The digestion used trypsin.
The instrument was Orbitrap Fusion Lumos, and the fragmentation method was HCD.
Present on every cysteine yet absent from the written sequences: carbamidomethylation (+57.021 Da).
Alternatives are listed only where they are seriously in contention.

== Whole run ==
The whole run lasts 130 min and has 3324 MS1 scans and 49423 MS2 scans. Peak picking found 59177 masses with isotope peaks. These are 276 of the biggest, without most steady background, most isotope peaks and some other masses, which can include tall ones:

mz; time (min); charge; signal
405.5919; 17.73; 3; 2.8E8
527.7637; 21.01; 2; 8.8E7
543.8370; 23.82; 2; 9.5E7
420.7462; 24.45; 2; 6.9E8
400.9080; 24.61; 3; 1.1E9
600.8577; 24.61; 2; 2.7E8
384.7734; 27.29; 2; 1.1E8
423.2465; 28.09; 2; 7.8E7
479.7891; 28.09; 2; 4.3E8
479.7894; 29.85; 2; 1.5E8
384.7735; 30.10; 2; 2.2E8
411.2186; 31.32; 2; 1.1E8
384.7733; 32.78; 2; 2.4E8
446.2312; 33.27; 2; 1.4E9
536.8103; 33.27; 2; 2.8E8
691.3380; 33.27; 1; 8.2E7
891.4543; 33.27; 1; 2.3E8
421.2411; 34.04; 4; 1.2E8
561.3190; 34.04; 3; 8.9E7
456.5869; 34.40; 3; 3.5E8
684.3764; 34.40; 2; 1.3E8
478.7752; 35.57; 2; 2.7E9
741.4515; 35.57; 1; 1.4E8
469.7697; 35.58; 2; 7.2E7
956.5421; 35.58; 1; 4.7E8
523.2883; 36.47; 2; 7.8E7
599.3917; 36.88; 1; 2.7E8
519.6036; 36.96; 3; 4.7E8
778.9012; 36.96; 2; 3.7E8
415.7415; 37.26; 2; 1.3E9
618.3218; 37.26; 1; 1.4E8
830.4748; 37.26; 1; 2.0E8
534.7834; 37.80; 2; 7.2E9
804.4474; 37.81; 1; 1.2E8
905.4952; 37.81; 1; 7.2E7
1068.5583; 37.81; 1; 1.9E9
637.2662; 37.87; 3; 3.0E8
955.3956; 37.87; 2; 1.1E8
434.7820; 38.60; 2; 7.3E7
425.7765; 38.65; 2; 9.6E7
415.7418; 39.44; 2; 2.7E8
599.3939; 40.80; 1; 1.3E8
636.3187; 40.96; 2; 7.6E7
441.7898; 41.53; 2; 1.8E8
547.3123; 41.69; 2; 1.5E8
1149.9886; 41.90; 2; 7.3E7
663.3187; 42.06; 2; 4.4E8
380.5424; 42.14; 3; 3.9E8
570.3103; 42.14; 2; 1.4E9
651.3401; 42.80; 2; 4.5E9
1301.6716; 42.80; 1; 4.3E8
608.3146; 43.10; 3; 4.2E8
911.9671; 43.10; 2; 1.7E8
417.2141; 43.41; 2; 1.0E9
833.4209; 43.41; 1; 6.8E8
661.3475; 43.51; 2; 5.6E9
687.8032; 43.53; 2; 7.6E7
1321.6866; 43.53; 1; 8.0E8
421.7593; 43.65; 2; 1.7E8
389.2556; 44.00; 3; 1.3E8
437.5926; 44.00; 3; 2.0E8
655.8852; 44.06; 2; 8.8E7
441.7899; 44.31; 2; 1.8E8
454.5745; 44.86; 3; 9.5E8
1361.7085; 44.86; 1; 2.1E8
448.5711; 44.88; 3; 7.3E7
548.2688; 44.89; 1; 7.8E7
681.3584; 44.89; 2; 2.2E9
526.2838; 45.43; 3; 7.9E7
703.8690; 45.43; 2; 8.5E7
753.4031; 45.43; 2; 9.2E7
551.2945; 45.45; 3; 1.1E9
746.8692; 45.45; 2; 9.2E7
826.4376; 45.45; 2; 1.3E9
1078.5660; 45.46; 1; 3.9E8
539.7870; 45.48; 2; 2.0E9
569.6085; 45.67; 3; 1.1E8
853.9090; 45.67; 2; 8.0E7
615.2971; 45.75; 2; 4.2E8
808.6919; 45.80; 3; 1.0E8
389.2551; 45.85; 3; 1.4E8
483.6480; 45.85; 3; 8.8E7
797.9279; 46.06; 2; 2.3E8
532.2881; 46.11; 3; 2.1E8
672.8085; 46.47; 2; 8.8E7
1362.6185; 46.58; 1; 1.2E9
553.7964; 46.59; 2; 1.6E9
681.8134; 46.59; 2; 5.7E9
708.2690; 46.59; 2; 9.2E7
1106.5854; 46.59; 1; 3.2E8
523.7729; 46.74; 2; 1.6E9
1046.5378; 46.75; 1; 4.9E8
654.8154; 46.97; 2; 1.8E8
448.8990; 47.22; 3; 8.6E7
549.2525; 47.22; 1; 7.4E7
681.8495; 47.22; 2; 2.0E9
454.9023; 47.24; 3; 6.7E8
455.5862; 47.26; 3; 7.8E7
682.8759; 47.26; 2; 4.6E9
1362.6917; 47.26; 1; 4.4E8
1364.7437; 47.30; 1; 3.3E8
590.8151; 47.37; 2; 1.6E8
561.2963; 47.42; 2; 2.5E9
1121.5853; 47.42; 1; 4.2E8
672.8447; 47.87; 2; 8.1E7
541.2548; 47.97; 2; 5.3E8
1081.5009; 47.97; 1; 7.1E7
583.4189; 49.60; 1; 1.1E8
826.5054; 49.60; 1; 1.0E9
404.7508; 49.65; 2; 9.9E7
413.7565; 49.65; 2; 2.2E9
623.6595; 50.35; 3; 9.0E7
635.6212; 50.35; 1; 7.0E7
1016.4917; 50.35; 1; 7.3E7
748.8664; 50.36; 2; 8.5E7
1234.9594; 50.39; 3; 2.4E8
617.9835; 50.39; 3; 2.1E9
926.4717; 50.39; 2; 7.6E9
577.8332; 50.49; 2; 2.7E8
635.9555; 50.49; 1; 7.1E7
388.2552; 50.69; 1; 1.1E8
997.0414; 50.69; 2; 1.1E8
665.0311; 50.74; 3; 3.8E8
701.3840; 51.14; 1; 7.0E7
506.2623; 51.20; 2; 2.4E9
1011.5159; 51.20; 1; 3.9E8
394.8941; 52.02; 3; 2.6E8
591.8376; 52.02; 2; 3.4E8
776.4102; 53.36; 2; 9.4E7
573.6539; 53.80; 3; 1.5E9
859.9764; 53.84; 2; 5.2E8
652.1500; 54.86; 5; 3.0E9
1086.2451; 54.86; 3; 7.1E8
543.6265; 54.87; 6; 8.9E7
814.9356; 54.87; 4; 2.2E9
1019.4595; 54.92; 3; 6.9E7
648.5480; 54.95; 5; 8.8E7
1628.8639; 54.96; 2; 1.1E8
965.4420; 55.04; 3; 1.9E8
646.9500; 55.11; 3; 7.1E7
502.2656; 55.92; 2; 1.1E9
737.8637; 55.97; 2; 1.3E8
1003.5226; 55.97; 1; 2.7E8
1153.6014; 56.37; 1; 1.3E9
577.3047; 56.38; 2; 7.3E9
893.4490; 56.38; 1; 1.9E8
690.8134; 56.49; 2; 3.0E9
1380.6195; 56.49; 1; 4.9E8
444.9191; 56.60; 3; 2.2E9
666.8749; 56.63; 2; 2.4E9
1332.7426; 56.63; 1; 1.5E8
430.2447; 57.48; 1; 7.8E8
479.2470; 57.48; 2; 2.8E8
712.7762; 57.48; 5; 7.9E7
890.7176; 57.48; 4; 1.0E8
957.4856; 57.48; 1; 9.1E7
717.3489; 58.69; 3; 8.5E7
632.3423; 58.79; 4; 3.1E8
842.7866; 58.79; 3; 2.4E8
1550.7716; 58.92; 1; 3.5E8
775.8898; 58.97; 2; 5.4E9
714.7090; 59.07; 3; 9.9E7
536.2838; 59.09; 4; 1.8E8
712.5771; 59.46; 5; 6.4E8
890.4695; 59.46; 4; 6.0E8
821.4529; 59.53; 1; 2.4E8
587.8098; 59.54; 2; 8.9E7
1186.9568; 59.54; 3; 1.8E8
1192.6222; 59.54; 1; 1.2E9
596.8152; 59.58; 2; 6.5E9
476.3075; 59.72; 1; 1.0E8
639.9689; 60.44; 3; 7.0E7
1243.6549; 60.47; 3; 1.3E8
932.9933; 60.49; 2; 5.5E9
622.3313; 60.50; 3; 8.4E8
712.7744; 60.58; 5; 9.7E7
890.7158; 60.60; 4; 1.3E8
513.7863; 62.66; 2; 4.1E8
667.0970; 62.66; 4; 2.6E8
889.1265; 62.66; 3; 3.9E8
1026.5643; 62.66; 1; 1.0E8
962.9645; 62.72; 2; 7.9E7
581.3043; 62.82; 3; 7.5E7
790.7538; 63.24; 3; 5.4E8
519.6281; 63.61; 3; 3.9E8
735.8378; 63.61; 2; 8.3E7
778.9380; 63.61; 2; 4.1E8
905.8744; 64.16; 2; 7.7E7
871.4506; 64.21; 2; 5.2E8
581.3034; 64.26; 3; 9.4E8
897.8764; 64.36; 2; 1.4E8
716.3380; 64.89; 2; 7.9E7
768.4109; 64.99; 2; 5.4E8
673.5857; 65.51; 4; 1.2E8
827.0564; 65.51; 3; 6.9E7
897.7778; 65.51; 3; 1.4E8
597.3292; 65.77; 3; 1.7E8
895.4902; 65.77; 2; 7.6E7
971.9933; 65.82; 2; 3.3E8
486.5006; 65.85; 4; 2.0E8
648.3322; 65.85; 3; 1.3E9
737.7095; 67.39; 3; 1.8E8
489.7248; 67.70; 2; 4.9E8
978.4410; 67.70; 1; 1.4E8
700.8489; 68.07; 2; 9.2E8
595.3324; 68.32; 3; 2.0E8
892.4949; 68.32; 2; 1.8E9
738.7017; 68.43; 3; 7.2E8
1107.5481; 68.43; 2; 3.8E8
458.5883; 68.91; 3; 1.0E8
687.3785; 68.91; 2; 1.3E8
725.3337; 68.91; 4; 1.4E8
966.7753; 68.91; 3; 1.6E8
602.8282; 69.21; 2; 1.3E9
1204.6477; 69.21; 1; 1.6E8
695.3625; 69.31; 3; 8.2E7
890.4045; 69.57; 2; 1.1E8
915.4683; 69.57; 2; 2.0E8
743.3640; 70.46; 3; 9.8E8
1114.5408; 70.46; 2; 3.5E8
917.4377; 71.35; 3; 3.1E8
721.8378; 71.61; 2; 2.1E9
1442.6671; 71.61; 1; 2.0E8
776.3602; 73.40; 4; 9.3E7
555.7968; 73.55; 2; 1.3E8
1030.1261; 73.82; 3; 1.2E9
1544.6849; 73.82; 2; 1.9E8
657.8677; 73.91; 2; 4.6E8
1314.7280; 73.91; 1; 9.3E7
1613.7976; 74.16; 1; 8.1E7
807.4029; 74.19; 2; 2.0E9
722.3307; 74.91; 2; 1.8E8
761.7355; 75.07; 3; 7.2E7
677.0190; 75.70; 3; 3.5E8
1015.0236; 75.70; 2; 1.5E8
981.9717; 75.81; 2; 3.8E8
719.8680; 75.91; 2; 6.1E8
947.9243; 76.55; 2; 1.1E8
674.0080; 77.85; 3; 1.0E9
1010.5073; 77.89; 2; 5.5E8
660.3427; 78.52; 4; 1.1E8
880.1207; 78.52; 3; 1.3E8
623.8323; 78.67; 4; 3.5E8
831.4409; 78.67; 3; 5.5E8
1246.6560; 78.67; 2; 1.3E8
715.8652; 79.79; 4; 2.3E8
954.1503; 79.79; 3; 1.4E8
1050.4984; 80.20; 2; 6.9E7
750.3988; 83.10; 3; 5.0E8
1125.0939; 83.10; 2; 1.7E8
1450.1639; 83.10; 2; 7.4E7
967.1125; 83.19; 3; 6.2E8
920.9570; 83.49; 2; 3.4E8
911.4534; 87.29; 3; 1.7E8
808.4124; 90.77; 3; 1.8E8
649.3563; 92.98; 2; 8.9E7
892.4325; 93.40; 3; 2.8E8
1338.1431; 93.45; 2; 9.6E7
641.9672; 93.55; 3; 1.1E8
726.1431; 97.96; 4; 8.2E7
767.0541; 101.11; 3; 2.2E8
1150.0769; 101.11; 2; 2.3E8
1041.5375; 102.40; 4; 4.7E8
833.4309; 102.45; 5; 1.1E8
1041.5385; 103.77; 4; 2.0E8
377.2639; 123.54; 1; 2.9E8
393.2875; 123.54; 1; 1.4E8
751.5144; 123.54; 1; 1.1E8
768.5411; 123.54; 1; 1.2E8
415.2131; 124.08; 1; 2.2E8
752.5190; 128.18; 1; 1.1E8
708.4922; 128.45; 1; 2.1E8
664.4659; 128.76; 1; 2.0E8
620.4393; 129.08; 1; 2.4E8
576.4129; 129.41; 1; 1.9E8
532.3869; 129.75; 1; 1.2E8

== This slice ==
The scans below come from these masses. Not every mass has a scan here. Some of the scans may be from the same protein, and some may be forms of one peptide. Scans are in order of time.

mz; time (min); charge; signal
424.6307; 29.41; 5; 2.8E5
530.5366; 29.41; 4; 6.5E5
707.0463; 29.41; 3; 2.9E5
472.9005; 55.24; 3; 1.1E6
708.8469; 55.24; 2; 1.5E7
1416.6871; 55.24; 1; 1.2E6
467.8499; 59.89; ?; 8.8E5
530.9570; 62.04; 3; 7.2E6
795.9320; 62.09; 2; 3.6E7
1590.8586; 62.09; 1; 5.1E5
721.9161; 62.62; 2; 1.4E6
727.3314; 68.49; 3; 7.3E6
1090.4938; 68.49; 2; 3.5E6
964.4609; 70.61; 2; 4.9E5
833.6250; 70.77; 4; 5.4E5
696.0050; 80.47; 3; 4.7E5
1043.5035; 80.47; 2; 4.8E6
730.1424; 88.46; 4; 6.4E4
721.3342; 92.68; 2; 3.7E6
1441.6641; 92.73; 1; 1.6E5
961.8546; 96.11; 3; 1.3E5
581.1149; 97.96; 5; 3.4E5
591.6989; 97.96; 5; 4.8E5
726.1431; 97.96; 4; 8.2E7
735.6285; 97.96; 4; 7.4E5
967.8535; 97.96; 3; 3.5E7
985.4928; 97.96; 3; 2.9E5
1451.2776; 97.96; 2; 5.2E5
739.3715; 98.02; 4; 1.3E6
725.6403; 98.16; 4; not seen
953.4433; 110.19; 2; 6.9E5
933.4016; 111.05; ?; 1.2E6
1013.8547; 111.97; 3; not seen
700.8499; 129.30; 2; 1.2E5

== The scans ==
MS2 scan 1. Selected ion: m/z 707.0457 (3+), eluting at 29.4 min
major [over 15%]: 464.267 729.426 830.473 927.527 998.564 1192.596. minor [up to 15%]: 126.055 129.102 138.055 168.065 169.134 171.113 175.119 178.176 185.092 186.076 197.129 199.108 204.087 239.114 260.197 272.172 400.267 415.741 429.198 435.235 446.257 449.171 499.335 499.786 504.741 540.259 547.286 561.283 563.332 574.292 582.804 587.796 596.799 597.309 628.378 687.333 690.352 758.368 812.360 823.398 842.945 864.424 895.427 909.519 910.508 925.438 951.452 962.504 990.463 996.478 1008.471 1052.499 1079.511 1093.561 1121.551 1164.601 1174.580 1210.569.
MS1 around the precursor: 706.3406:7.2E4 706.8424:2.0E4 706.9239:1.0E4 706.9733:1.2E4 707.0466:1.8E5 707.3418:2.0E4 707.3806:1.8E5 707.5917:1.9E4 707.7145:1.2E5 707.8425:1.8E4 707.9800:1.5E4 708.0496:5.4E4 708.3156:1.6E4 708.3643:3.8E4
Peptide matches: {"PVTHKGDESGLAPTTEVKPR": "99%"}
Annotation: 169.134 = a2, 171.113 = internal-GL, 175.119 = y1, 197.129 = b2, 199.108 = internal-PT, 239.114 = internal-TH, 272.172 = y2, 400.267 = y3, 415.741 = y7++, 429.198 = internal-PTTE, 435.235 = b4, 464.267 = y8++, 499.335 = y4, 499.786 = y9++, 504.741 = b10++, 561.283 = b11++, 563.332 = b5, 587.796 = b12-H2O++, 596.799 = b12++, 628.378 = y5, 687.333 = b14-NH3++, 729.426 = y6, 830.473 = y7, 842.945 = y16++, 864.424 = b8, 909.519 = y8-H2O, 910.508 = y8-NH3, 927.527 = y8, 951.452 = b9, 990.463 = b10-H2O, 998.564 = y9, 1008.471 = b10, 1093.561 = a11, 1121.551 = b11, 1164.601 = a12, 1174.580 = b12-H2O, 1192.596 = b12

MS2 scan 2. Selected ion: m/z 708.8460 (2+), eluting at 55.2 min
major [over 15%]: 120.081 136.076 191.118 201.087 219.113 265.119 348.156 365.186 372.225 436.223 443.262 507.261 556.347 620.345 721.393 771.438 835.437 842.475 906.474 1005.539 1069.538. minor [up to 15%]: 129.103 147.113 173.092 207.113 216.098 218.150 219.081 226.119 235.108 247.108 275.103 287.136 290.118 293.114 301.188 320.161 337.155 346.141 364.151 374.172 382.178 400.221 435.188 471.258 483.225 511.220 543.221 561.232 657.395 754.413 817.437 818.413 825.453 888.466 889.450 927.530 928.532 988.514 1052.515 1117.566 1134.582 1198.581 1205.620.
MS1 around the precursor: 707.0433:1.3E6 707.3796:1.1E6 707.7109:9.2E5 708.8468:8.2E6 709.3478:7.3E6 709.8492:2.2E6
Peptide matches: {"FAEYANTLAAM(ox)AK": "99%"}
Annotation: 120.081 = F immonium, 129.103 = y1-H2O, 136.076 = Y immonium, 147.113 = y1, 173.092 = internal-AE-CO, 191.118 = a2, 201.087 = internal-AE, 207.113 = internal-YA-CO, 216.098 = internal-NT, 218.150 = y2, 219.081 = internal-AM(ox), 219.113 = b2, 235.108 = internal-YA, 265.119 = internal-EY-CO, 275.103 = internal-EY-H2O, 287.136 = internal-ANT, 290.118 = internal-AAM(ox), 293.114 = internal-EY, 301.188 = y3-CH4SO, 320.161 = a3, 346.141 = internal-AEY-H2O, 348.156 = b3, 364.151 = internal-AEY, 365.186 = y3, 372.225 = y4-CH4SO, 400.221 = internal-ANTL, 435.188 = internal-AEYA, 436.223 = y4, 443.262 = y5-CH4SO, 483.225 = a4, 507.261 = y5, 511.220 = b4, 556.347 = y6-CH4SO, 620.345 = y6, 657.395 = y7-CH4SO, 721.393 = y7, 771.438 = y8-CH4SO, 818.413 = y8-NH3, 835.437 = y8, 842.475 = y9-CH4SO, 888.466 = y9-H2O, 889.450 = y9-NH3, 906.474 = y9, 1005.539 = y10-CH4SO, 1052.515 = b10, 1069.538 = y10, 1134.582 = y11-CH4SO, 1198.581 = y11, 1205.620 = y12-CH4SO

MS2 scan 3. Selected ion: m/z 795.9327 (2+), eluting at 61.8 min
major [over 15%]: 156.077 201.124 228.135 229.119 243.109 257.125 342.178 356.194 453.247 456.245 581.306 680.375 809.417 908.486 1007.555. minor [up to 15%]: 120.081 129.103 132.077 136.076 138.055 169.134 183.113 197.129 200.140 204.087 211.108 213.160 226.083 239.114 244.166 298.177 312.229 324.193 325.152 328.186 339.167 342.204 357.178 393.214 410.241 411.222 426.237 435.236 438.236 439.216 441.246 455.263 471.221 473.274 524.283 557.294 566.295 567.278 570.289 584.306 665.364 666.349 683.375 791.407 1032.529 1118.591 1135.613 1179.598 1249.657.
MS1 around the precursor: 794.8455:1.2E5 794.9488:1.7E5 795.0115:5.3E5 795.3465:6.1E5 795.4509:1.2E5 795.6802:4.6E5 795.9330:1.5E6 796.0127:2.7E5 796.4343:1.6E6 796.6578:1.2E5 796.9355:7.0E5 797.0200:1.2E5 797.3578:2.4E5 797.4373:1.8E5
Peptide matches: {"EVINQVVEVGAPVTH": "99%"}
Annotation: 156.077 = y1, 169.134 = internal-PV-CO, 197.129 = internal-PV, 200.140 = internal-IN-CO, 201.124 = a2, 211.108 = b2-H2O, 213.160 = internal-VI, 228.135 = internal-IN, 229.119 = b2, 239.114 = y2-H2O, 243.109 = internal-NQ, 257.125 = y2, 298.177 = internal-PVT, 324.193 = b3-H2O, 328.186 = internal-VVE, 342.178 = internal-NQV, 342.204 = b3, 356.194 = y3, 357.178 = internal-EVGA, 435.236 = y4-H2O, 438.236 = b4-H2O, 439.216 = b4-NH3, 441.246 = internal-NQVV, 453.247 = y4, 455.263 = internal-VINQ, 456.245 = b4, 524.283 = y5, 566.295 = b5-H2O, 567.278 = b5-NH3, 581.306 = y6, 584.306 = b5, 665.364 = b6-H2O, 666.349 = b6-NH3, 680.375 = y7, 683.375 = b6, 791.407 = y8-H2O, 809.417 = y8, 908.486 = y9, 1007.555 = y10, 1118.591 = y11-NH3, 1135.613 = y11, 1249.657 = y12

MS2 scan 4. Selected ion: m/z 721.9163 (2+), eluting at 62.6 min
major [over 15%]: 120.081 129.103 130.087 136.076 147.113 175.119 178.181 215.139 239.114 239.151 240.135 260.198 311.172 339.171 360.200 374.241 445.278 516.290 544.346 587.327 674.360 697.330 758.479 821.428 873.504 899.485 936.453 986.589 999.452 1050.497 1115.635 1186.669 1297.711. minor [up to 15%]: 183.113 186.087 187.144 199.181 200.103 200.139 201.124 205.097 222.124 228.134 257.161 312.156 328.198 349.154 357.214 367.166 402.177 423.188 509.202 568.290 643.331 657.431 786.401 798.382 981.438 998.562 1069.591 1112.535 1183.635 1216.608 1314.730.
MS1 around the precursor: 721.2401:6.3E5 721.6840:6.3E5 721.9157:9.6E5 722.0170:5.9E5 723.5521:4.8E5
Peptide matches: {"KQAELDTLVANLK": "99%"}
Annotation: 129.103 = y1-H2O, 130.087 = y1-NH3, 147.113 = y1, 239.151 = b2-H2O, 240.135 = b2-NH3, 257.161 = b2, 260.198 = y2, 311.172 = b3-NH3, 328.198 = b3, 357.214 = y3-NH3, 374.241 = y3, 445.278 = y4, 544.346 = y5, 657.431 = y6, 758.479 = y7, 786.401 = b7, 873.504 = y8, 899.485 = b8, 986.589 = y9, 998.562 = b9, 1069.591 = b10, 1115.635 = y10, 1183.635 = b11, 1186.669 = y11, 1297.711 = y12-NH3, 1314.730 = y12

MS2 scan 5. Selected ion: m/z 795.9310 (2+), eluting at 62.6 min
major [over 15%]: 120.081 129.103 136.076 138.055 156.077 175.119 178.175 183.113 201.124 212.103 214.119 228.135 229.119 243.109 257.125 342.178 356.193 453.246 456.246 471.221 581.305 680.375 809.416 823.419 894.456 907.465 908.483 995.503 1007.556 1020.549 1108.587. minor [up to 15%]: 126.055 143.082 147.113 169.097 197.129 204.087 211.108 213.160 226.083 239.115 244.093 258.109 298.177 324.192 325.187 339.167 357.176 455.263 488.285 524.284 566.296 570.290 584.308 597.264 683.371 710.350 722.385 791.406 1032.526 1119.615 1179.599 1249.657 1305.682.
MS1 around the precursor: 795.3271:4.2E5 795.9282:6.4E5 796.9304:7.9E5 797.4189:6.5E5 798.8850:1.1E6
Same precursor as scan 3. Recurring here: that scan's y4, y5, y6, y7, y8, y9, y10 and y12.
Peptide matches: {"EVINQVVEVGAPVTH": "99%"}
Annotation: 156.077 = y1, 169.097 = internal-AP, 197.129 = internal-PV, 201.124 = a2, 211.108 = b2-H2O, 213.160 = internal-VI, 228.135 = internal-IN, 229.119 = b2, 239.115 = y2-H2O, 243.109 = internal-NQ, 257.125 = y2, 298.177 = internal-PVT, 324.192 = b3-H2O, 325.187 = internal-VGAP, 342.178 = internal-NQV, 356.193 = y3, 357.176 = internal-EVGA, 453.246 = y4, 455.263 = internal-VINQ, 456.246 = b4, 524.284 = y5, 566.296 = b5-H2O, 581.305 = y6, 584.308 = b5, 680.375 = y7, 683.371 = b6, 791.406 = y8-H2O, 809.416 = y8, 894.456 = b8-NH3, 908.483 = y9, 1007.556 = y10, 1249.657 = y12

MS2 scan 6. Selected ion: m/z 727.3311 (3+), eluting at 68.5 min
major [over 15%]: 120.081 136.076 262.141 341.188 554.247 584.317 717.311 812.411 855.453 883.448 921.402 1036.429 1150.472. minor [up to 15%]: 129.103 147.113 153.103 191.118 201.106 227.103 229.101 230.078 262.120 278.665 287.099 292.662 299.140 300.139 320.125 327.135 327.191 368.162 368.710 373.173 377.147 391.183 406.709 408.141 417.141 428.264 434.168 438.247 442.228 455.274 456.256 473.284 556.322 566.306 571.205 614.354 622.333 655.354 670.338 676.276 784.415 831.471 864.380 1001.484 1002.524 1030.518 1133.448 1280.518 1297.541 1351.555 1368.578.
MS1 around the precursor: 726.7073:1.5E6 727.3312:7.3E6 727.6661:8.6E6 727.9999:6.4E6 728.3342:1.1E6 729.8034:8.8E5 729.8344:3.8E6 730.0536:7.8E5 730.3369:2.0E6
Peptide matches: {"ERGLQPMAFNDGFYYEDK": "99%"}
Annotation: 120.081 = F immonium, 129.103 = y1-H2O, 136.076 = Y immonium, 147.113 = y1, 201.106 = internal-PM-CO, 229.101 = internal-PM, 230.078 = internal-ND, 262.120 = internal-FN, 262.141 = y2, 287.099 = internal-NDG, 292.662 = b5++, 299.140 = internal-YY-CO, 300.139 = internal-PMA, 320.125 = internal-DGF, 327.135 = internal-YY, 341.188 = b6++, 368.162 = internal-GFY, 373.173 = y3-H2O, 377.147 = internal-FND, 391.183 = y3, 406.709 = b7++, 408.141 = internal-YED, 428.264 = a4, 434.168 = internal-FNDG, 438.247 = b4-H2O, 442.228 = b8++, 455.274 = internal-RGLQ, 456.256 = b4, 554.247 = y4, 556.322 = a5, 566.306 = b5-H2O, 571.205 = internal-YYED, 584.317 = b5, 676.276 = y11-NH3++, 717.311 = y5, 784.415 = a7, 812.411 = b7, 855.453 = a8, 864.380 = y6, 883.448 = b8, 921.402 = y7, 1002.524 = a9, 1030.518 = b9, 1036.429 = y8, 1133.448 = y9-NH3, 1150.472 = y9, 1280.518 = y10-NH3, 1297.541 = y10, 1351.555 = y11-NH3, 1368.578 = y11

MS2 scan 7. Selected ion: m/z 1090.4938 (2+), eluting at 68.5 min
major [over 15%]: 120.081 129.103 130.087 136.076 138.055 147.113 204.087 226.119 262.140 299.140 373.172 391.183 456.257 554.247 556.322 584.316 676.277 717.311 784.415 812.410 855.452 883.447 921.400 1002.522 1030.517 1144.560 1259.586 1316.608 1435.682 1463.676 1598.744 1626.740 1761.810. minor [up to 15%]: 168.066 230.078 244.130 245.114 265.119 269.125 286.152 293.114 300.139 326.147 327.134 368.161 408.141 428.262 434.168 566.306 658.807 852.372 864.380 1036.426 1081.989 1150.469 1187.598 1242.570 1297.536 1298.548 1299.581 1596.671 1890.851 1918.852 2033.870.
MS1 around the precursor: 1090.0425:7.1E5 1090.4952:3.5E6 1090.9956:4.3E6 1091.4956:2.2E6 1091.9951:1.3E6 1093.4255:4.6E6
The same neutral mass as scan 6, in a different charge state and at about the same time. Recurring here: that scan's y3, y4, y5, y6, y7, y8, y9 and y10.
Peptide matches: {"ERGLQPMAFNDGFYYEDK": "99%"}
Annotation: 120.081 = F immonium, 129.103 = y1-H2O, 130.087 = y1-NH3, 136.076 = Y immonium, 147.113 = y1, 226.119 = internal-QP, 230.078 = internal-ND, 244.130 = y2-H2O, 245.114 = y2-NH3, 262.140 = y2, 265.119 = internal-YE-CO, 269.125 = b2-NH3, 286.152 = b2, 293.114 = internal-YE, 299.140 = internal-YY-CO, 300.139 = internal-PMA, 326.147 = b3-NH3, 327.134 = internal-YY, 368.161 = internal-GFY, 373.172 = y3-H2O, 391.183 = y3, 408.141 = internal-YED, 428.262 = a4, 434.168 = internal-FNDG, 456.257 = b4, 554.247 = y4, 556.322 = a5, 566.306 = b5-H2O, 584.316 = b5, 658.807 = b12++, 676.277 = y11-NH3++, 717.311 = y5, 784.415 = a7, 812.410 = b7, 855.452 = a8, 864.380 = y6, 883.447 = b8, 921.400 = y7, 1002.522 = a9, 1030.517 = b9, 1036.426 = y8, 1081.989 = p-NH3++, 1144.560 = b10, 1150.469 = y9, 1242.570 = b11-NH3, 1259.586 = b11, 1297.536 = y10, 1298.548 = y10 M+1, 1299.581 = b12-NH3, 1316.608 = b12, 1435.682 = a13, 1463.676 = b13, 1596.671 = y13, 1598.744 = a14, 1626.740 = b14, 1890.851 = a16, 1918.852 = b16, 2033.870 = b17

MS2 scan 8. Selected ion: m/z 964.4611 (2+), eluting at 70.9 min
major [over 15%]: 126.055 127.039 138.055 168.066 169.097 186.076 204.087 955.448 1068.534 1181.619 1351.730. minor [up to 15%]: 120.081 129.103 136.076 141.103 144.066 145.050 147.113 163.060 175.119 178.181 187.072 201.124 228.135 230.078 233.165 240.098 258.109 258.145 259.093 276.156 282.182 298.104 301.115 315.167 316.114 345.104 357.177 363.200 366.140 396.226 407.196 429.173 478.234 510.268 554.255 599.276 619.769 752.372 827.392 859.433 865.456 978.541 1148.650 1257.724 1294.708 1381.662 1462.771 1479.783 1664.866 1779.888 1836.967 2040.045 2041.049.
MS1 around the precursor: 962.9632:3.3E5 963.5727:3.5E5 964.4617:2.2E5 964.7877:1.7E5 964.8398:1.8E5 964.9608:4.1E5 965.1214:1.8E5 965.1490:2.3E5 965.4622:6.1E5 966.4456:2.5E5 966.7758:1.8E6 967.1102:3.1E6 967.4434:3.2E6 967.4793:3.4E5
Peptide matches: {"PAINSPGHM(ox)DAMLVAMEK": "60%", "PAINSPGHMDAM(ox)LVAMEK": "20%", "PAINSP(ox)GHMDAMLVAMEK": "10%"}
Annotation for the first candidate: 129.103 = y1-H2O, 141.103 = a2, 147.113 = y1, 169.097 = b2, 258.145 = y2-H2O, 276.156 = y2, 282.182 = b3, 396.226 = b4, 407.196 = y3, 478.234 = y4, 554.255 = b11++, 619.769 = b12++, 955.448 = p-H2O++, 1381.662 = y13-CH4SO

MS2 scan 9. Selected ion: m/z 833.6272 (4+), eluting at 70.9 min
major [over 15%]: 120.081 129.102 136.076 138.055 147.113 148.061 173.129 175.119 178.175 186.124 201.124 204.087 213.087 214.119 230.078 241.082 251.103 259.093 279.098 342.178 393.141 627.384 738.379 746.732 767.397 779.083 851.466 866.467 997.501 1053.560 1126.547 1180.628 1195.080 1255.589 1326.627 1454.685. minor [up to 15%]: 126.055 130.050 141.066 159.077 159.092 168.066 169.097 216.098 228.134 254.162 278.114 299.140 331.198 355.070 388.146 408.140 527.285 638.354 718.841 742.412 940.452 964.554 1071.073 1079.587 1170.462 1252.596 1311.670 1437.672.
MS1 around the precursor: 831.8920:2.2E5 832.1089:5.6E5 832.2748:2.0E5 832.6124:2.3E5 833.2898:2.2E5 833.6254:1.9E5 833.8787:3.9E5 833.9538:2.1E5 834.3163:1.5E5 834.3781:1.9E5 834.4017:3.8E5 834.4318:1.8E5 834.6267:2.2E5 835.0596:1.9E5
Peptide matches: {"GTNDYYNDPNGNHLTESQMTDLINYAKDK": "90%"}
Annotation: 129.102 = y1-H2O, 136.076 = Y immonium, 141.066 = b2-H2O, 147.113 = y1, 159.077 = b2, 388.146 = b4, 393.141 = internal-NDY, 738.379 = y6, 851.466 = y7, 964.554 = y8, 1079.587 = y9, 1180.628 = y10, 1195.080 = y21++, 1252.596 = y22++, 1311.670 = y11

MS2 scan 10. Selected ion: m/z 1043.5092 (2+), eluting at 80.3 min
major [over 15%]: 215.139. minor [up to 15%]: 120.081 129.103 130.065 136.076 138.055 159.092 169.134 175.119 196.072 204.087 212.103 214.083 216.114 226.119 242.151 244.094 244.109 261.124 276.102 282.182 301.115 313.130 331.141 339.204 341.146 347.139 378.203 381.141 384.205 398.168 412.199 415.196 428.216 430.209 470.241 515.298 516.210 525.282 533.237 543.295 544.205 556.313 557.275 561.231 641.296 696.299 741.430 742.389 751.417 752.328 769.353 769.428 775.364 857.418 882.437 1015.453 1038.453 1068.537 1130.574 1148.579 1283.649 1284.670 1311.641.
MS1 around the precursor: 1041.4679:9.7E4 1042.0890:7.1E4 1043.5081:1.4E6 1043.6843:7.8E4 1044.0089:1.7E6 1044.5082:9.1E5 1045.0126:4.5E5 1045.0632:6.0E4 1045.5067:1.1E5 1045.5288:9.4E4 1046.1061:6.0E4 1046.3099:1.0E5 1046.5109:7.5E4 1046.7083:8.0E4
Peptide matches: {"GWSVLQADKYYPNEGYPV": "99%"}
Annotation: 136.076 = Y immonium, 159.092 = W immonium, 212.103 = internal-PN, 215.139 = y2, 216.114 = a2, 242.151 = internal-LQ, 244.094 = internal-NE, 244.109 = b2, 261.124 = internal-YP, 301.115 = internal-NEG, 313.130 = b3-H2O, 331.141 = b3, 341.146 = internal-PNE, 378.203 = y3, 398.168 = internal-PNEG, 412.199 = b4-H2O, 428.216 = internal-LQAD, 430.209 = b4, 515.298 = a5, 525.282 = b5-H2O, 543.295 = b5, 561.231 = internal-PNEGY, 742.389 = b7, 775.364 = y7, 857.418 = b8, 1130.574 = b10-H2O, 1148.579 = b10, 1283.649 = a11, 1311.641 = b11

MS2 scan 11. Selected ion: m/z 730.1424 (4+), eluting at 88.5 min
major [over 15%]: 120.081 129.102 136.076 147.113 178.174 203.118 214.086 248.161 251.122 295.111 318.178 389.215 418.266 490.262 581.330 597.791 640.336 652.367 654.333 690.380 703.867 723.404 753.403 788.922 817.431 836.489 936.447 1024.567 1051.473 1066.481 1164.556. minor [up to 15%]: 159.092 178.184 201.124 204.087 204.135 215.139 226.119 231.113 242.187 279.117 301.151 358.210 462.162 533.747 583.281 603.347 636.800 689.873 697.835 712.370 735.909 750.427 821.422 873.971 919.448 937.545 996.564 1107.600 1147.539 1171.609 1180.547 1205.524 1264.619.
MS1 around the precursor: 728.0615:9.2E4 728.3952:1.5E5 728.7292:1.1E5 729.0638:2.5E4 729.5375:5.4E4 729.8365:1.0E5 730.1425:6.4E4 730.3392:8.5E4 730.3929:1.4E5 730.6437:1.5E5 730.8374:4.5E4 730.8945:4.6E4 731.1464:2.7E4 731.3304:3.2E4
Peptide matches: {"KLPETGTHDSAGLVVAGLM(ox)STLAAYGLTK": "99%"}
Annotation: 129.102 = y1-H2O, 136.076 = Y immonium, 147.113 = y1, 201.124 = y4-NH3++, 215.139 = internal-TL, 242.187 = b2, 248.161 = y2, 318.178 = y6-NH3++, 418.266 = y4, 581.330 = y5, 597.791 = b12++, 652.367 = y6, 654.333 = b13++, 703.867 = b14++, 723.404 = y7, 753.403 = b15++, 788.922 = b16++, 817.431 = b17++, 836.489 = y8, 873.971 = b18++, 1024.567 = y10, 1107.600 = y11-CH4SO, 1171.609 = y11
Probably co-isolated: FM(ox)LDDMSITANGK (2+, m/z 729.84): 204.135 = y2, 295.111 = b2, 389.215 = y4, 490.262 = y5, 603.347 = y6, 690.380 = y7, 821.422 = y8, 936.447 = y9, 1051.473 = y10, 1164.556 = y11

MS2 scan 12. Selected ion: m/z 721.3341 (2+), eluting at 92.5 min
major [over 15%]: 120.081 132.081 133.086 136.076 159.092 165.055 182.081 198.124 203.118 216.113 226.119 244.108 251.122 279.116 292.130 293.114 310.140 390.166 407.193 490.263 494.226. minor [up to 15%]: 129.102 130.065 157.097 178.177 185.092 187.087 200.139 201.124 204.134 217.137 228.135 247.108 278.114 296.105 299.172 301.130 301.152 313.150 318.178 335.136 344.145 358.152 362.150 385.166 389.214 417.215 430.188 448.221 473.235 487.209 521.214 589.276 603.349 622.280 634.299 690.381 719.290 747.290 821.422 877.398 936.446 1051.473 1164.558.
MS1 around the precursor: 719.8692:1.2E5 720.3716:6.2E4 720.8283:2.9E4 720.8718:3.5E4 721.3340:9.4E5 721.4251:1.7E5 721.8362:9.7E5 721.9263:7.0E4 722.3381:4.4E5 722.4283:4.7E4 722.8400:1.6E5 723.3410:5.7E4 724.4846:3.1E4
Peptide matches: {"GWWGYNLASPQY": "99%"}
Annotation: 136.076 = Y immonium, 157.097 = internal-SP-CO, 159.092 = W immonium, 182.081 = y1, 185.092 = internal-SP, 198.124 = internal-PQ-CO, 200.139 = internal-NL-CO, 216.113 = a2, 226.119 = internal-PQ, 228.135 = internal-NL, 244.108 = b2, 278.114 = internal-YN, 292.130 = y2-H2O, 293.114 = y2-NH3, 299.172 = internal-NLA, 310.140 = y2, 313.150 = internal-SPQ, 335.136 = internal-GYN, 390.166 = y3-NH3, 407.193 = y3, 430.188 = b3, 448.221 = internal-GYNL, 487.209 = b4, 494.226 = y4, 521.214 = internal-WGYN, 747.290 = b6-NH3, 877.398 = b7

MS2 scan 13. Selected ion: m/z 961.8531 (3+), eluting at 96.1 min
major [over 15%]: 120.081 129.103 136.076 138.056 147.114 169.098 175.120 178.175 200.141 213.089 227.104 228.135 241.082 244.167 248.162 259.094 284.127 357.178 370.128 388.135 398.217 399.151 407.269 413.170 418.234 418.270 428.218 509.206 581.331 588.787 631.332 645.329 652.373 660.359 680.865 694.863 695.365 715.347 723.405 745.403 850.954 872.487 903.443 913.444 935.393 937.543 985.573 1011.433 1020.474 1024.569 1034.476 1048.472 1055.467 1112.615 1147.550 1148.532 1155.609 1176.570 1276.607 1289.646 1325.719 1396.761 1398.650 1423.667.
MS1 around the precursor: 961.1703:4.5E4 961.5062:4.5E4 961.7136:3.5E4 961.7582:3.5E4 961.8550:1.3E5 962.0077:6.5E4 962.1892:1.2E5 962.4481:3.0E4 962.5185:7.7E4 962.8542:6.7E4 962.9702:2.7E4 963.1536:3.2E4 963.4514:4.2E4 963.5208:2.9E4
Peptide matches: {"KLPETGTHD(-h2o)SAGLVVAGLMSTLAAYGLTK": "40%", "KLPET(-h2o)GTHDSAGLVVAGLMSTLAAYGLTK": "15%", "KLPETGT(-h2o)HDSAGLVVAGLMSTLAAYGLTK": "15%", "KLPETGTHDS(-h2o)AGLVVAGLMSTLAAYGLTK": "10%"}
Annotation for the first candidate: 129.103 = y1-H2O, 136.076 = Y immonium, 147.114 = y1, 228.135 = internal-VAG, 248.162 = y2, 418.270 = y4, 581.331 = y5, 588.787 = b12++, 645.329 = b13++, 652.373 = y6, 694.863 = b14++, 695.365 = b14++ M+1, 723.405 = y7, 937.543 = y9, 1024.569 = y10, 1155.609 = y11, 1176.570 = b12, 1289.646 = b13, 1325.719 = y13, 1396.761 = y14

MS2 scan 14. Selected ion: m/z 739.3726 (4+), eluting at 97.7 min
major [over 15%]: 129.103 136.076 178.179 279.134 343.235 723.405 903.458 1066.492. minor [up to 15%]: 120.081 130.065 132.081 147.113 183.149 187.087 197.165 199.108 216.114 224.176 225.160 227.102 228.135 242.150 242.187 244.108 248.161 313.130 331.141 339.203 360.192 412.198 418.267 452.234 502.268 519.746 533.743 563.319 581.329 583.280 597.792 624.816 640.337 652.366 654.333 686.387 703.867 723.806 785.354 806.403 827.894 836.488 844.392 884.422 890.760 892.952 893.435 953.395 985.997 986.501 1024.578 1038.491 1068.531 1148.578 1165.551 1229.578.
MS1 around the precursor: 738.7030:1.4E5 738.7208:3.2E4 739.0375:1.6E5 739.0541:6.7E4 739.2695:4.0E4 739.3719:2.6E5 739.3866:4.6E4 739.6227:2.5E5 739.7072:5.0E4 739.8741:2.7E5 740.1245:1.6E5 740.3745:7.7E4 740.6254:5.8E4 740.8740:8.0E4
Peptide matches: not identified

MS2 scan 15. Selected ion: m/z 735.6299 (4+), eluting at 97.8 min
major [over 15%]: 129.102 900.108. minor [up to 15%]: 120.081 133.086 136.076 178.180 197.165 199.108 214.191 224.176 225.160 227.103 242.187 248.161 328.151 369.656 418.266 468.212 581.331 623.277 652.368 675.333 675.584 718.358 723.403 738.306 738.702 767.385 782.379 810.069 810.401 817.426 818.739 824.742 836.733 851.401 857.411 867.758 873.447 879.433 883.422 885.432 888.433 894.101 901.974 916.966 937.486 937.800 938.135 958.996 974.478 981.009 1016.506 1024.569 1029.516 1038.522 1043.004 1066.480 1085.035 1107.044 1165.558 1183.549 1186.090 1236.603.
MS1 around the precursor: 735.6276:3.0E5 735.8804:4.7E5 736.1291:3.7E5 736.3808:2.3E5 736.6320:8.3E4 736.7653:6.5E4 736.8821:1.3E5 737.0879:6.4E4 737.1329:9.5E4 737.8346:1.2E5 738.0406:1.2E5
Peptide matches: no reliable match

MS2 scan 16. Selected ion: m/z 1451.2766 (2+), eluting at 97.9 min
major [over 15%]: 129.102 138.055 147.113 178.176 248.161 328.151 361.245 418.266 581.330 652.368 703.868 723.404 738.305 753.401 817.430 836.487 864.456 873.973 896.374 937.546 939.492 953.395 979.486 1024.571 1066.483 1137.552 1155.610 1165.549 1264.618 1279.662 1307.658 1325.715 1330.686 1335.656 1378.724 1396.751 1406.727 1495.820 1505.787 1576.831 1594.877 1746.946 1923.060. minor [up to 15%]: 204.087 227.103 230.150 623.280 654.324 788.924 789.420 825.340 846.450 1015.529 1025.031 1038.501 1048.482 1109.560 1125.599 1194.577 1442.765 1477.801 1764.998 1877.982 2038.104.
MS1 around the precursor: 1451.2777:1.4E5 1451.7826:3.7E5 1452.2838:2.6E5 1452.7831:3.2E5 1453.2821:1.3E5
Relative to scan 11, this peptide measures about 16.00 Da lighter. The peaks in common include scan 11's y1, y2, y4, y5, y6, y7, y8 and y10. Shifted by that mass: scan 11's y11 to 1155.610.
Peptide matches: {"KLPETGTHDSAGLVVAGLMSTLAAYGLTK": "99%"}
Annotation: 129.102 = y1-H2O, 147.113 = y1, 227.103 = internal-PE, 230.150 = y2-H2O, 248.161 = y2, 328.151 = internal-PET, 361.245 = y3, 418.266 = y4, 581.330 = y5, 623.280 = internal-PETGTH, 652.368 = y6, 703.868 = b14++, 723.404 = y7, 753.401 = b15++, 788.924 = b16++, 789.420 = b16++ M+1, 817.430 = b17++, 836.487 = y8, 846.450 = b8-H2O, 864.456 = b8, 873.973 = b18++, 939.492 = b19++, 979.486 = b9, 1024.571 = y10, 1025.031 = b21-NH3++, 1109.560 = a11, 1125.599 = b23++, 1137.552 = b11, 1155.610 = y11, 1194.577 = b12, 1279.662 = a13, 1307.658 = b13, 1325.715 = y13, 1330.686 = y27++, 1396.751 = y14, 1406.727 = b14, 1442.765 = p-NH3++, 1477.801 = y15-H2O, 1495.820 = y15, 1505.787 = b15, 1576.831 = b16, 1594.877 = y16, 1746.946 = b18, 1764.998 = y18, 1877.982 = b19, 1923.060 = y20, 2038.104 = y21

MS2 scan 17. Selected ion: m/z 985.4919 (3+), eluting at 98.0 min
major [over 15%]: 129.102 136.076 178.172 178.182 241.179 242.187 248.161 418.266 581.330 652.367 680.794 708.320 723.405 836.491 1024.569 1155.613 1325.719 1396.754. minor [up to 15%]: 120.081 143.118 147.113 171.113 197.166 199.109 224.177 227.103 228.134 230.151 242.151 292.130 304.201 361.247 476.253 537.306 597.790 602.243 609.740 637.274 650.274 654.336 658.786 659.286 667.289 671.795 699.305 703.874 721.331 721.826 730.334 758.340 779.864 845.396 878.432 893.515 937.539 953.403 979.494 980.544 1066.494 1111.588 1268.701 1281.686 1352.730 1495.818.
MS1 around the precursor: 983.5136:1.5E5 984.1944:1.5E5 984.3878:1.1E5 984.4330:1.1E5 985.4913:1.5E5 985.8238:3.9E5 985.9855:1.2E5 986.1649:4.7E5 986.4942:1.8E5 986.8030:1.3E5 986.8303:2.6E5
Against scan 16, the neutral mass is about 52.92 Da heavier. Shared peaks include that scan's y6, y7, y8, y10, y11, y13, y14 and y15. Moved by the same mass, divided by the ion's charge: that scan's b14++ to 730.334, b15++ to 779.864.
Peptide matches: {"KLPETGTHDSAGLVVAGLMSTLAAYGLTK with an iron(III) ion in place of three protons (+52.911 Da); the site is not settled": "90%"}
Annotation: 129.102 = y1-H2O, 136.076 = Y immonium, 143.118 = internal-GL-CO, 147.113 = y1, 171.113 = internal-GL, 199.109 = internal-PE-CO, 224.177 = b2-H2O, 227.103 = internal-PE, 228.134 = internal-VAG, 230.151 = y2-H2O, 242.151 = internal-AGL, 242.187 = b2, 248.161 = y2, 292.130 = internal-AYG, 361.247 = y3, 418.266 = y4, 581.330 = y5, 652.367 = y6, 671.795 = b13-H2O++, 680.794 = b13++, 721.331 = b14-H2O++, 721.826 = b14-H2O++ M+1, 723.405 = y7, 730.334 = b14++, 779.864 = b15++, 836.491 = y8, 937.539 = y9, 979.494 = p-H2O+++, 1024.569 = y10, 1155.613 = y11, 1268.701 = y12, 1325.719 = y13, 1396.754 = y14, 1495.818 = y15

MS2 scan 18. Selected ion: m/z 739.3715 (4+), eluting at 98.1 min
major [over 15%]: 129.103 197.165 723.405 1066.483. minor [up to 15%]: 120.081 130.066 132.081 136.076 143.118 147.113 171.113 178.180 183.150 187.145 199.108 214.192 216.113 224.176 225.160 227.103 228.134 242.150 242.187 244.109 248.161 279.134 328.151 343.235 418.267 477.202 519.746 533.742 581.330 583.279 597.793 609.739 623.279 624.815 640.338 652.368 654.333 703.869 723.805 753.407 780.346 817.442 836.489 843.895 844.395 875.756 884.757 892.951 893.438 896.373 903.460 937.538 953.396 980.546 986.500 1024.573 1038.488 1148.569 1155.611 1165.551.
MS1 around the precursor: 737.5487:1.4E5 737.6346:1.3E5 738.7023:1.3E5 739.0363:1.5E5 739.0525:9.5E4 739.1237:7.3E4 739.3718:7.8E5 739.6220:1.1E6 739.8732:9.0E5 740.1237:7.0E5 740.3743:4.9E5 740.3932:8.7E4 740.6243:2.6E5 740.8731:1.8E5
Peptide matches: unknown

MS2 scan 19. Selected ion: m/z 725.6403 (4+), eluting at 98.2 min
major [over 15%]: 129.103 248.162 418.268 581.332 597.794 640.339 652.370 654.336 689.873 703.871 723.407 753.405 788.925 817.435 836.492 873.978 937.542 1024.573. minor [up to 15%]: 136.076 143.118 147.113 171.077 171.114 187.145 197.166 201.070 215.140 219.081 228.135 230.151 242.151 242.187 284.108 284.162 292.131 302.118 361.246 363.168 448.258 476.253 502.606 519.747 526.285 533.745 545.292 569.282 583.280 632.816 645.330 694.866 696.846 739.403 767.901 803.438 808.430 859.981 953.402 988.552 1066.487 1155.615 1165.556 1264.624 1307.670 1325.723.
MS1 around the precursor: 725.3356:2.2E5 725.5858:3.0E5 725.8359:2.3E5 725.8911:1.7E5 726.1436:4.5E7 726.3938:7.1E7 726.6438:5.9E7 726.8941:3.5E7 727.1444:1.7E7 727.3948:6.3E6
Relative to scan 11, this peptide measures about 18.01 Da lighter. Shared peaks include scan 11's b18++, y1, y2, y4, y5, y6, y7 and y8.
Peptide matches: {"KLPETGTHDSAGLVVAGLM(ox)S(-h2o)TLAAYGLTK": "85%", "KLPETGTHDSAGLVVAGLM(ox)ST(-h2o)LAAYGLTK": "5%"}
Annotation for the first candidate: 129.103 = y1-H2O, 136.076 = Y immonium, 143.118 = internal-GL-CO, 147.113 = y1, 171.077 = internal-S(-h2o)T, 171.114 = internal-GL, 187.145 = internal-TL-CO, 215.140 = internal-TL, 228.135 = internal-VAG, 230.151 = y2-H2O, 242.151 = internal-AGL, 242.187 = b2, 248.162 = y2, 284.162 = internal-S(-h2o)TL, 292.131 = internal-AYG, 361.246 = y3, 363.168 = internal-AAYG, 418.268 = y4, 502.606 = b15+++, 526.285 = b16+++, 545.292 = b17+++, 569.282 = b11++, 581.332 = y5, 597.794 = b12++, 645.330 = b13-H2O++, 652.370 = y6, 654.336 = b13++, 694.866 = b14-H2O++, 703.871 = b14++, 723.407 = y7, 753.405 = b15++, 788.925 = b16++, 808.430 = b17-H2O++, 817.435 = b17++, 836.492 = y8, 873.978 = b18++, 937.542 = y9, 988.552 = y10-H2O, 1307.670 = b13

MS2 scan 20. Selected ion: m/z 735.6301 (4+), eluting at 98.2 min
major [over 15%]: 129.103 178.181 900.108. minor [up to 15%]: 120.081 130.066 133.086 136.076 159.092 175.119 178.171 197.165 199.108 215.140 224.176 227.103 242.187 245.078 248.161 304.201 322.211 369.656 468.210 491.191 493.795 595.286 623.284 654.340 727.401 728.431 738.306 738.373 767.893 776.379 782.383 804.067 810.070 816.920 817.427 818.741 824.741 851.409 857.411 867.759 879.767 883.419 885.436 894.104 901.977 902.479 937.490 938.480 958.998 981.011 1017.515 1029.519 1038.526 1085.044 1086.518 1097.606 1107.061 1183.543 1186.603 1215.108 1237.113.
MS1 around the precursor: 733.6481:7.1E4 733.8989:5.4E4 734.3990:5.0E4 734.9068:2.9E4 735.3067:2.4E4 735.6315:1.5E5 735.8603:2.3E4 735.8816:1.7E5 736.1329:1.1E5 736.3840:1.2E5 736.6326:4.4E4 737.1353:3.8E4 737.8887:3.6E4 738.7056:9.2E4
Peptide matches: no reliable match

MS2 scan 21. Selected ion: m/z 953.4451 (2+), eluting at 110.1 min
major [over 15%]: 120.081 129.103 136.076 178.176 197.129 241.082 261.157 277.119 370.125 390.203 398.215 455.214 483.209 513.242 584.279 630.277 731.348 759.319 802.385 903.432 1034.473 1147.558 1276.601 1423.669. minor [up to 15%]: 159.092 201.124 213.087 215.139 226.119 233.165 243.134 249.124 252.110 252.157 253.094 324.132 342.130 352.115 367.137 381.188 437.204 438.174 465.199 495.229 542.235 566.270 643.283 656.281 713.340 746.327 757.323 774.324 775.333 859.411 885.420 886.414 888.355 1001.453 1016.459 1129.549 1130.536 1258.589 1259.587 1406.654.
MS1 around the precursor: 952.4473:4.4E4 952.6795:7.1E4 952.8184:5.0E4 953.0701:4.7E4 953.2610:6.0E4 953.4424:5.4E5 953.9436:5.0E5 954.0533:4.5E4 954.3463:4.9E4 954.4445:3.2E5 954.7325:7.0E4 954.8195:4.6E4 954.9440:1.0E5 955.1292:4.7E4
Peptide matches: {"EE(-h2o)EIFELMTAFADHNK": "35%", "E(-h2o)EEIFELMTAFADHNK": "35%", "EEE(-h2o)IFELMTAFADHNK": "20%"}
Annotation for the first candidate: 120.081 = F immonium, 129.103 = y1-H2O, 213.087 = a2, 215.139 = internal-EI-CO, 241.082 = b2, 243.134 = internal-EI, 249.124 = internal-FE-CO, 252.110 = internal-HN, 253.094 = internal-DH, 261.157 = y2, 277.119 = internal-FE, 324.132 = internal-ADH, 342.130 = a3, 352.115 = b3-H2O, 367.137 = internal-DHN, 370.125 = b3, 381.188 = y3-NH3, 390.203 = internal-EIF, 398.215 = y3, 438.174 = internal-ADHN, 455.214 = a4, 465.199 = b4-H2O, 483.209 = b4, 495.229 = y4-H2O, 513.242 = y4, 566.270 = y5-H2O, 584.279 = y5, 630.277 = b5, 713.340 = y6-H2O, 731.348 = y6, 759.319 = b6, 802.385 = y7, 885.420 = y8-H2O, 886.414 = y8-NH3, 903.432 = y8, 1016.459 = y9-H2O, 1034.473 = y9, 1129.549 = y10-H2O, 1130.536 = y10-NH3, 1147.558 = y10, 1258.589 = y11-H2O, 1259.587 = y11-H2O M+1, 1276.601 = y11, 1406.654 = y12-NH3, 1423.669 = y12

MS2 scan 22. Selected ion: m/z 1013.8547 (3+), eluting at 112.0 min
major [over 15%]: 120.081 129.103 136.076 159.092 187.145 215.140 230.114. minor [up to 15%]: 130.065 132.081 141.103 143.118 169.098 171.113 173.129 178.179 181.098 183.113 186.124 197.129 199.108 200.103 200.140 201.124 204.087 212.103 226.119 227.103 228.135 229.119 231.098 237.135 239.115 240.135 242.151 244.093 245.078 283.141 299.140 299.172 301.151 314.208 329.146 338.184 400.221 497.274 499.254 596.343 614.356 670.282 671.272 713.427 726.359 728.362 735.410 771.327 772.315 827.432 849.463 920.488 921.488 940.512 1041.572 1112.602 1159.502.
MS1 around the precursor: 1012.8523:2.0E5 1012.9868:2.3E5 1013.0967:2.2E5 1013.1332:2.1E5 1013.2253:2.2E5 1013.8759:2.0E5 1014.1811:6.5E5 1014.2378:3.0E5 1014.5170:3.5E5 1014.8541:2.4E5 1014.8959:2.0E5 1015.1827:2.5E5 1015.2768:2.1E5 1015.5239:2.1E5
Peptide matches: {"TLVNSVVAQEAVTQIVEVGTMVTHVGDEN": "90%"}
Annotation: 187.145 = a2, 197.129 = b2-H2O, 215.140 = b2, 244.093 = y2-H2O, 245.078 = y2-NH3, 283.141 = internal-VNS-H2O, 299.172 = internal-VAQ, 301.151 = internal-VNS, 314.208 = b3, 329.146 = internal-AQE, 338.184 = internal-VTH, 400.221 = internal-VNSV, 497.274 = b5-H2O, 596.343 = b6-H2O, 614.356 = b6, 670.282 = y6, 713.427 = b7, 771.327 = y7, 1041.572 = b10, 1112.602 = b11, 1159.502 = y11

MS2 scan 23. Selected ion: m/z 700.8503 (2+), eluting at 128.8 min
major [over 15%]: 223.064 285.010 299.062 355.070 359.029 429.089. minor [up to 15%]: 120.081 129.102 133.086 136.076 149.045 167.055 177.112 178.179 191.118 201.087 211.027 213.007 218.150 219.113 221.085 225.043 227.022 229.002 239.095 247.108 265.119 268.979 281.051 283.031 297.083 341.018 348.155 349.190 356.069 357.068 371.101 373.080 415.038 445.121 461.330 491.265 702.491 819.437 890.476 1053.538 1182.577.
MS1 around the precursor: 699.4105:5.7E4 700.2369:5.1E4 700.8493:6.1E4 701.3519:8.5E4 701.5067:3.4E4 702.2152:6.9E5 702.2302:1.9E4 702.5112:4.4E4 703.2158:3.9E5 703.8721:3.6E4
Against scan 2, this peptide measures about 15.99 Da lighter. Recurring here: that scan's b2, b3 and y2. Moved by the same mass: scan 2's y3 to 349.190, y5 to 491.265, y8 to 819.437, y9 to 890.476, y10 to 1053.538.
Peptide matches: {"FAEYANTLAAMAK": "90%"}
Annotation: 120.081 = F immonium, 129.102 = y1-H2O, 136.076 = Y immonium, 191.118 = a2, 218.150 = y2, 219.113 = b2, 348.155 = b3, 349.190 = y3, 491.265 = y5, 819.437 = y8, 890.476 = y9, 1053.538 = y10, 1182.577 = y11

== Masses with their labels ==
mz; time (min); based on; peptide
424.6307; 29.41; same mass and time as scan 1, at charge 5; PVTHKGDESGLAPTTEVKPR
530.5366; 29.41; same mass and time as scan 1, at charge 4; PVTHKGDESGLAPTTEVKPR
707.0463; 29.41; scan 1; PVTHKGDESGLAPTTEVKPR
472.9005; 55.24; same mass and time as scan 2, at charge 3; FAEYANTLAAM(ox)AK
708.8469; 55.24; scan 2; FAEYANTLAAM(ox)AK
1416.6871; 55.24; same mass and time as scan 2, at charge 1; FAEYANTLAAM(ox)AK
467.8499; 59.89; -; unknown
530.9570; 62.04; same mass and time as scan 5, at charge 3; EVINQVVEVGAPVTH
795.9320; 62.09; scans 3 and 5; EVINQVVEVGAPVTH
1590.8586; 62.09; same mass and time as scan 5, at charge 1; EVINQVVEVGAPVTH
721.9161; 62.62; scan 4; KQAELDTLVANLK
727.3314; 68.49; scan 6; ERGLQPMAFNDGFYYEDK
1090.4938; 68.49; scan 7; ERGLQPMAFNDGFYYEDK
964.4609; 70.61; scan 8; PAINSPGHM(ox)DAMLVAMEK (site uncertain)
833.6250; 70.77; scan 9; GTNDYYNDPNGNHLTESQMTDLINYAKDK
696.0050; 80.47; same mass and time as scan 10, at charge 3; GWSVLQADKYYPNEGYPV
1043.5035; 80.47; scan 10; GWSVLQADKYYPNEGYPV
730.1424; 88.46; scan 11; KLPETGTHDSAGLVVAGLM(ox)STLAAYGLTK
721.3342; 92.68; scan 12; GWWGYNLASPQY
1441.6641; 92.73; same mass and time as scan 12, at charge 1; GWWGYNLASPQY
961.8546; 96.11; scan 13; KLPETGTHD(-h2o)SAGLVVAGLMSTLAAYGLTK (only a guess)
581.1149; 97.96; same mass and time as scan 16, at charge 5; KLPETGTHDSAGLVVAGLMSTLAAYGLTK
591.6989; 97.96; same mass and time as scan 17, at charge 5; KLPETGTHDSAGLVVAGLMSTLAAYGLTK + an iron(III) ion in place of three protons (+52.911 Da) (site open)
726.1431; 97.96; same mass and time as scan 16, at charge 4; KLPETGTHDSAGLVVAGLMSTLAAYGLTK
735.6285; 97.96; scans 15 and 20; unknown
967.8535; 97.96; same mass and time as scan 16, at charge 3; KLPETGTHDSAGLVVAGLMSTLAAYGLTK
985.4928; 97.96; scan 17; KLPETGTHDSAGLVVAGLMSTLAAYGLTK with an iron(III) ion in place of three protons (+52.911 Da) (unlocalised)
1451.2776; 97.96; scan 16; KLPETGTHDSAGLVVAGLMSTLAAYGLTK
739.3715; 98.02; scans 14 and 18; unknown
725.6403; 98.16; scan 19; KLPETGTHDSAGLVVAGLM(ox)S(-h2o)TLAAYGLTK (site uncertain)
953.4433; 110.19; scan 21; EE(-h2o)EIFELMTAFADHNK (site uncertain)
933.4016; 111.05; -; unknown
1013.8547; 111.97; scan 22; TLVNSVVAQEAVTQIVEVGTMVTHVGDEN
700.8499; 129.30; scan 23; FAEYANTLAAMAK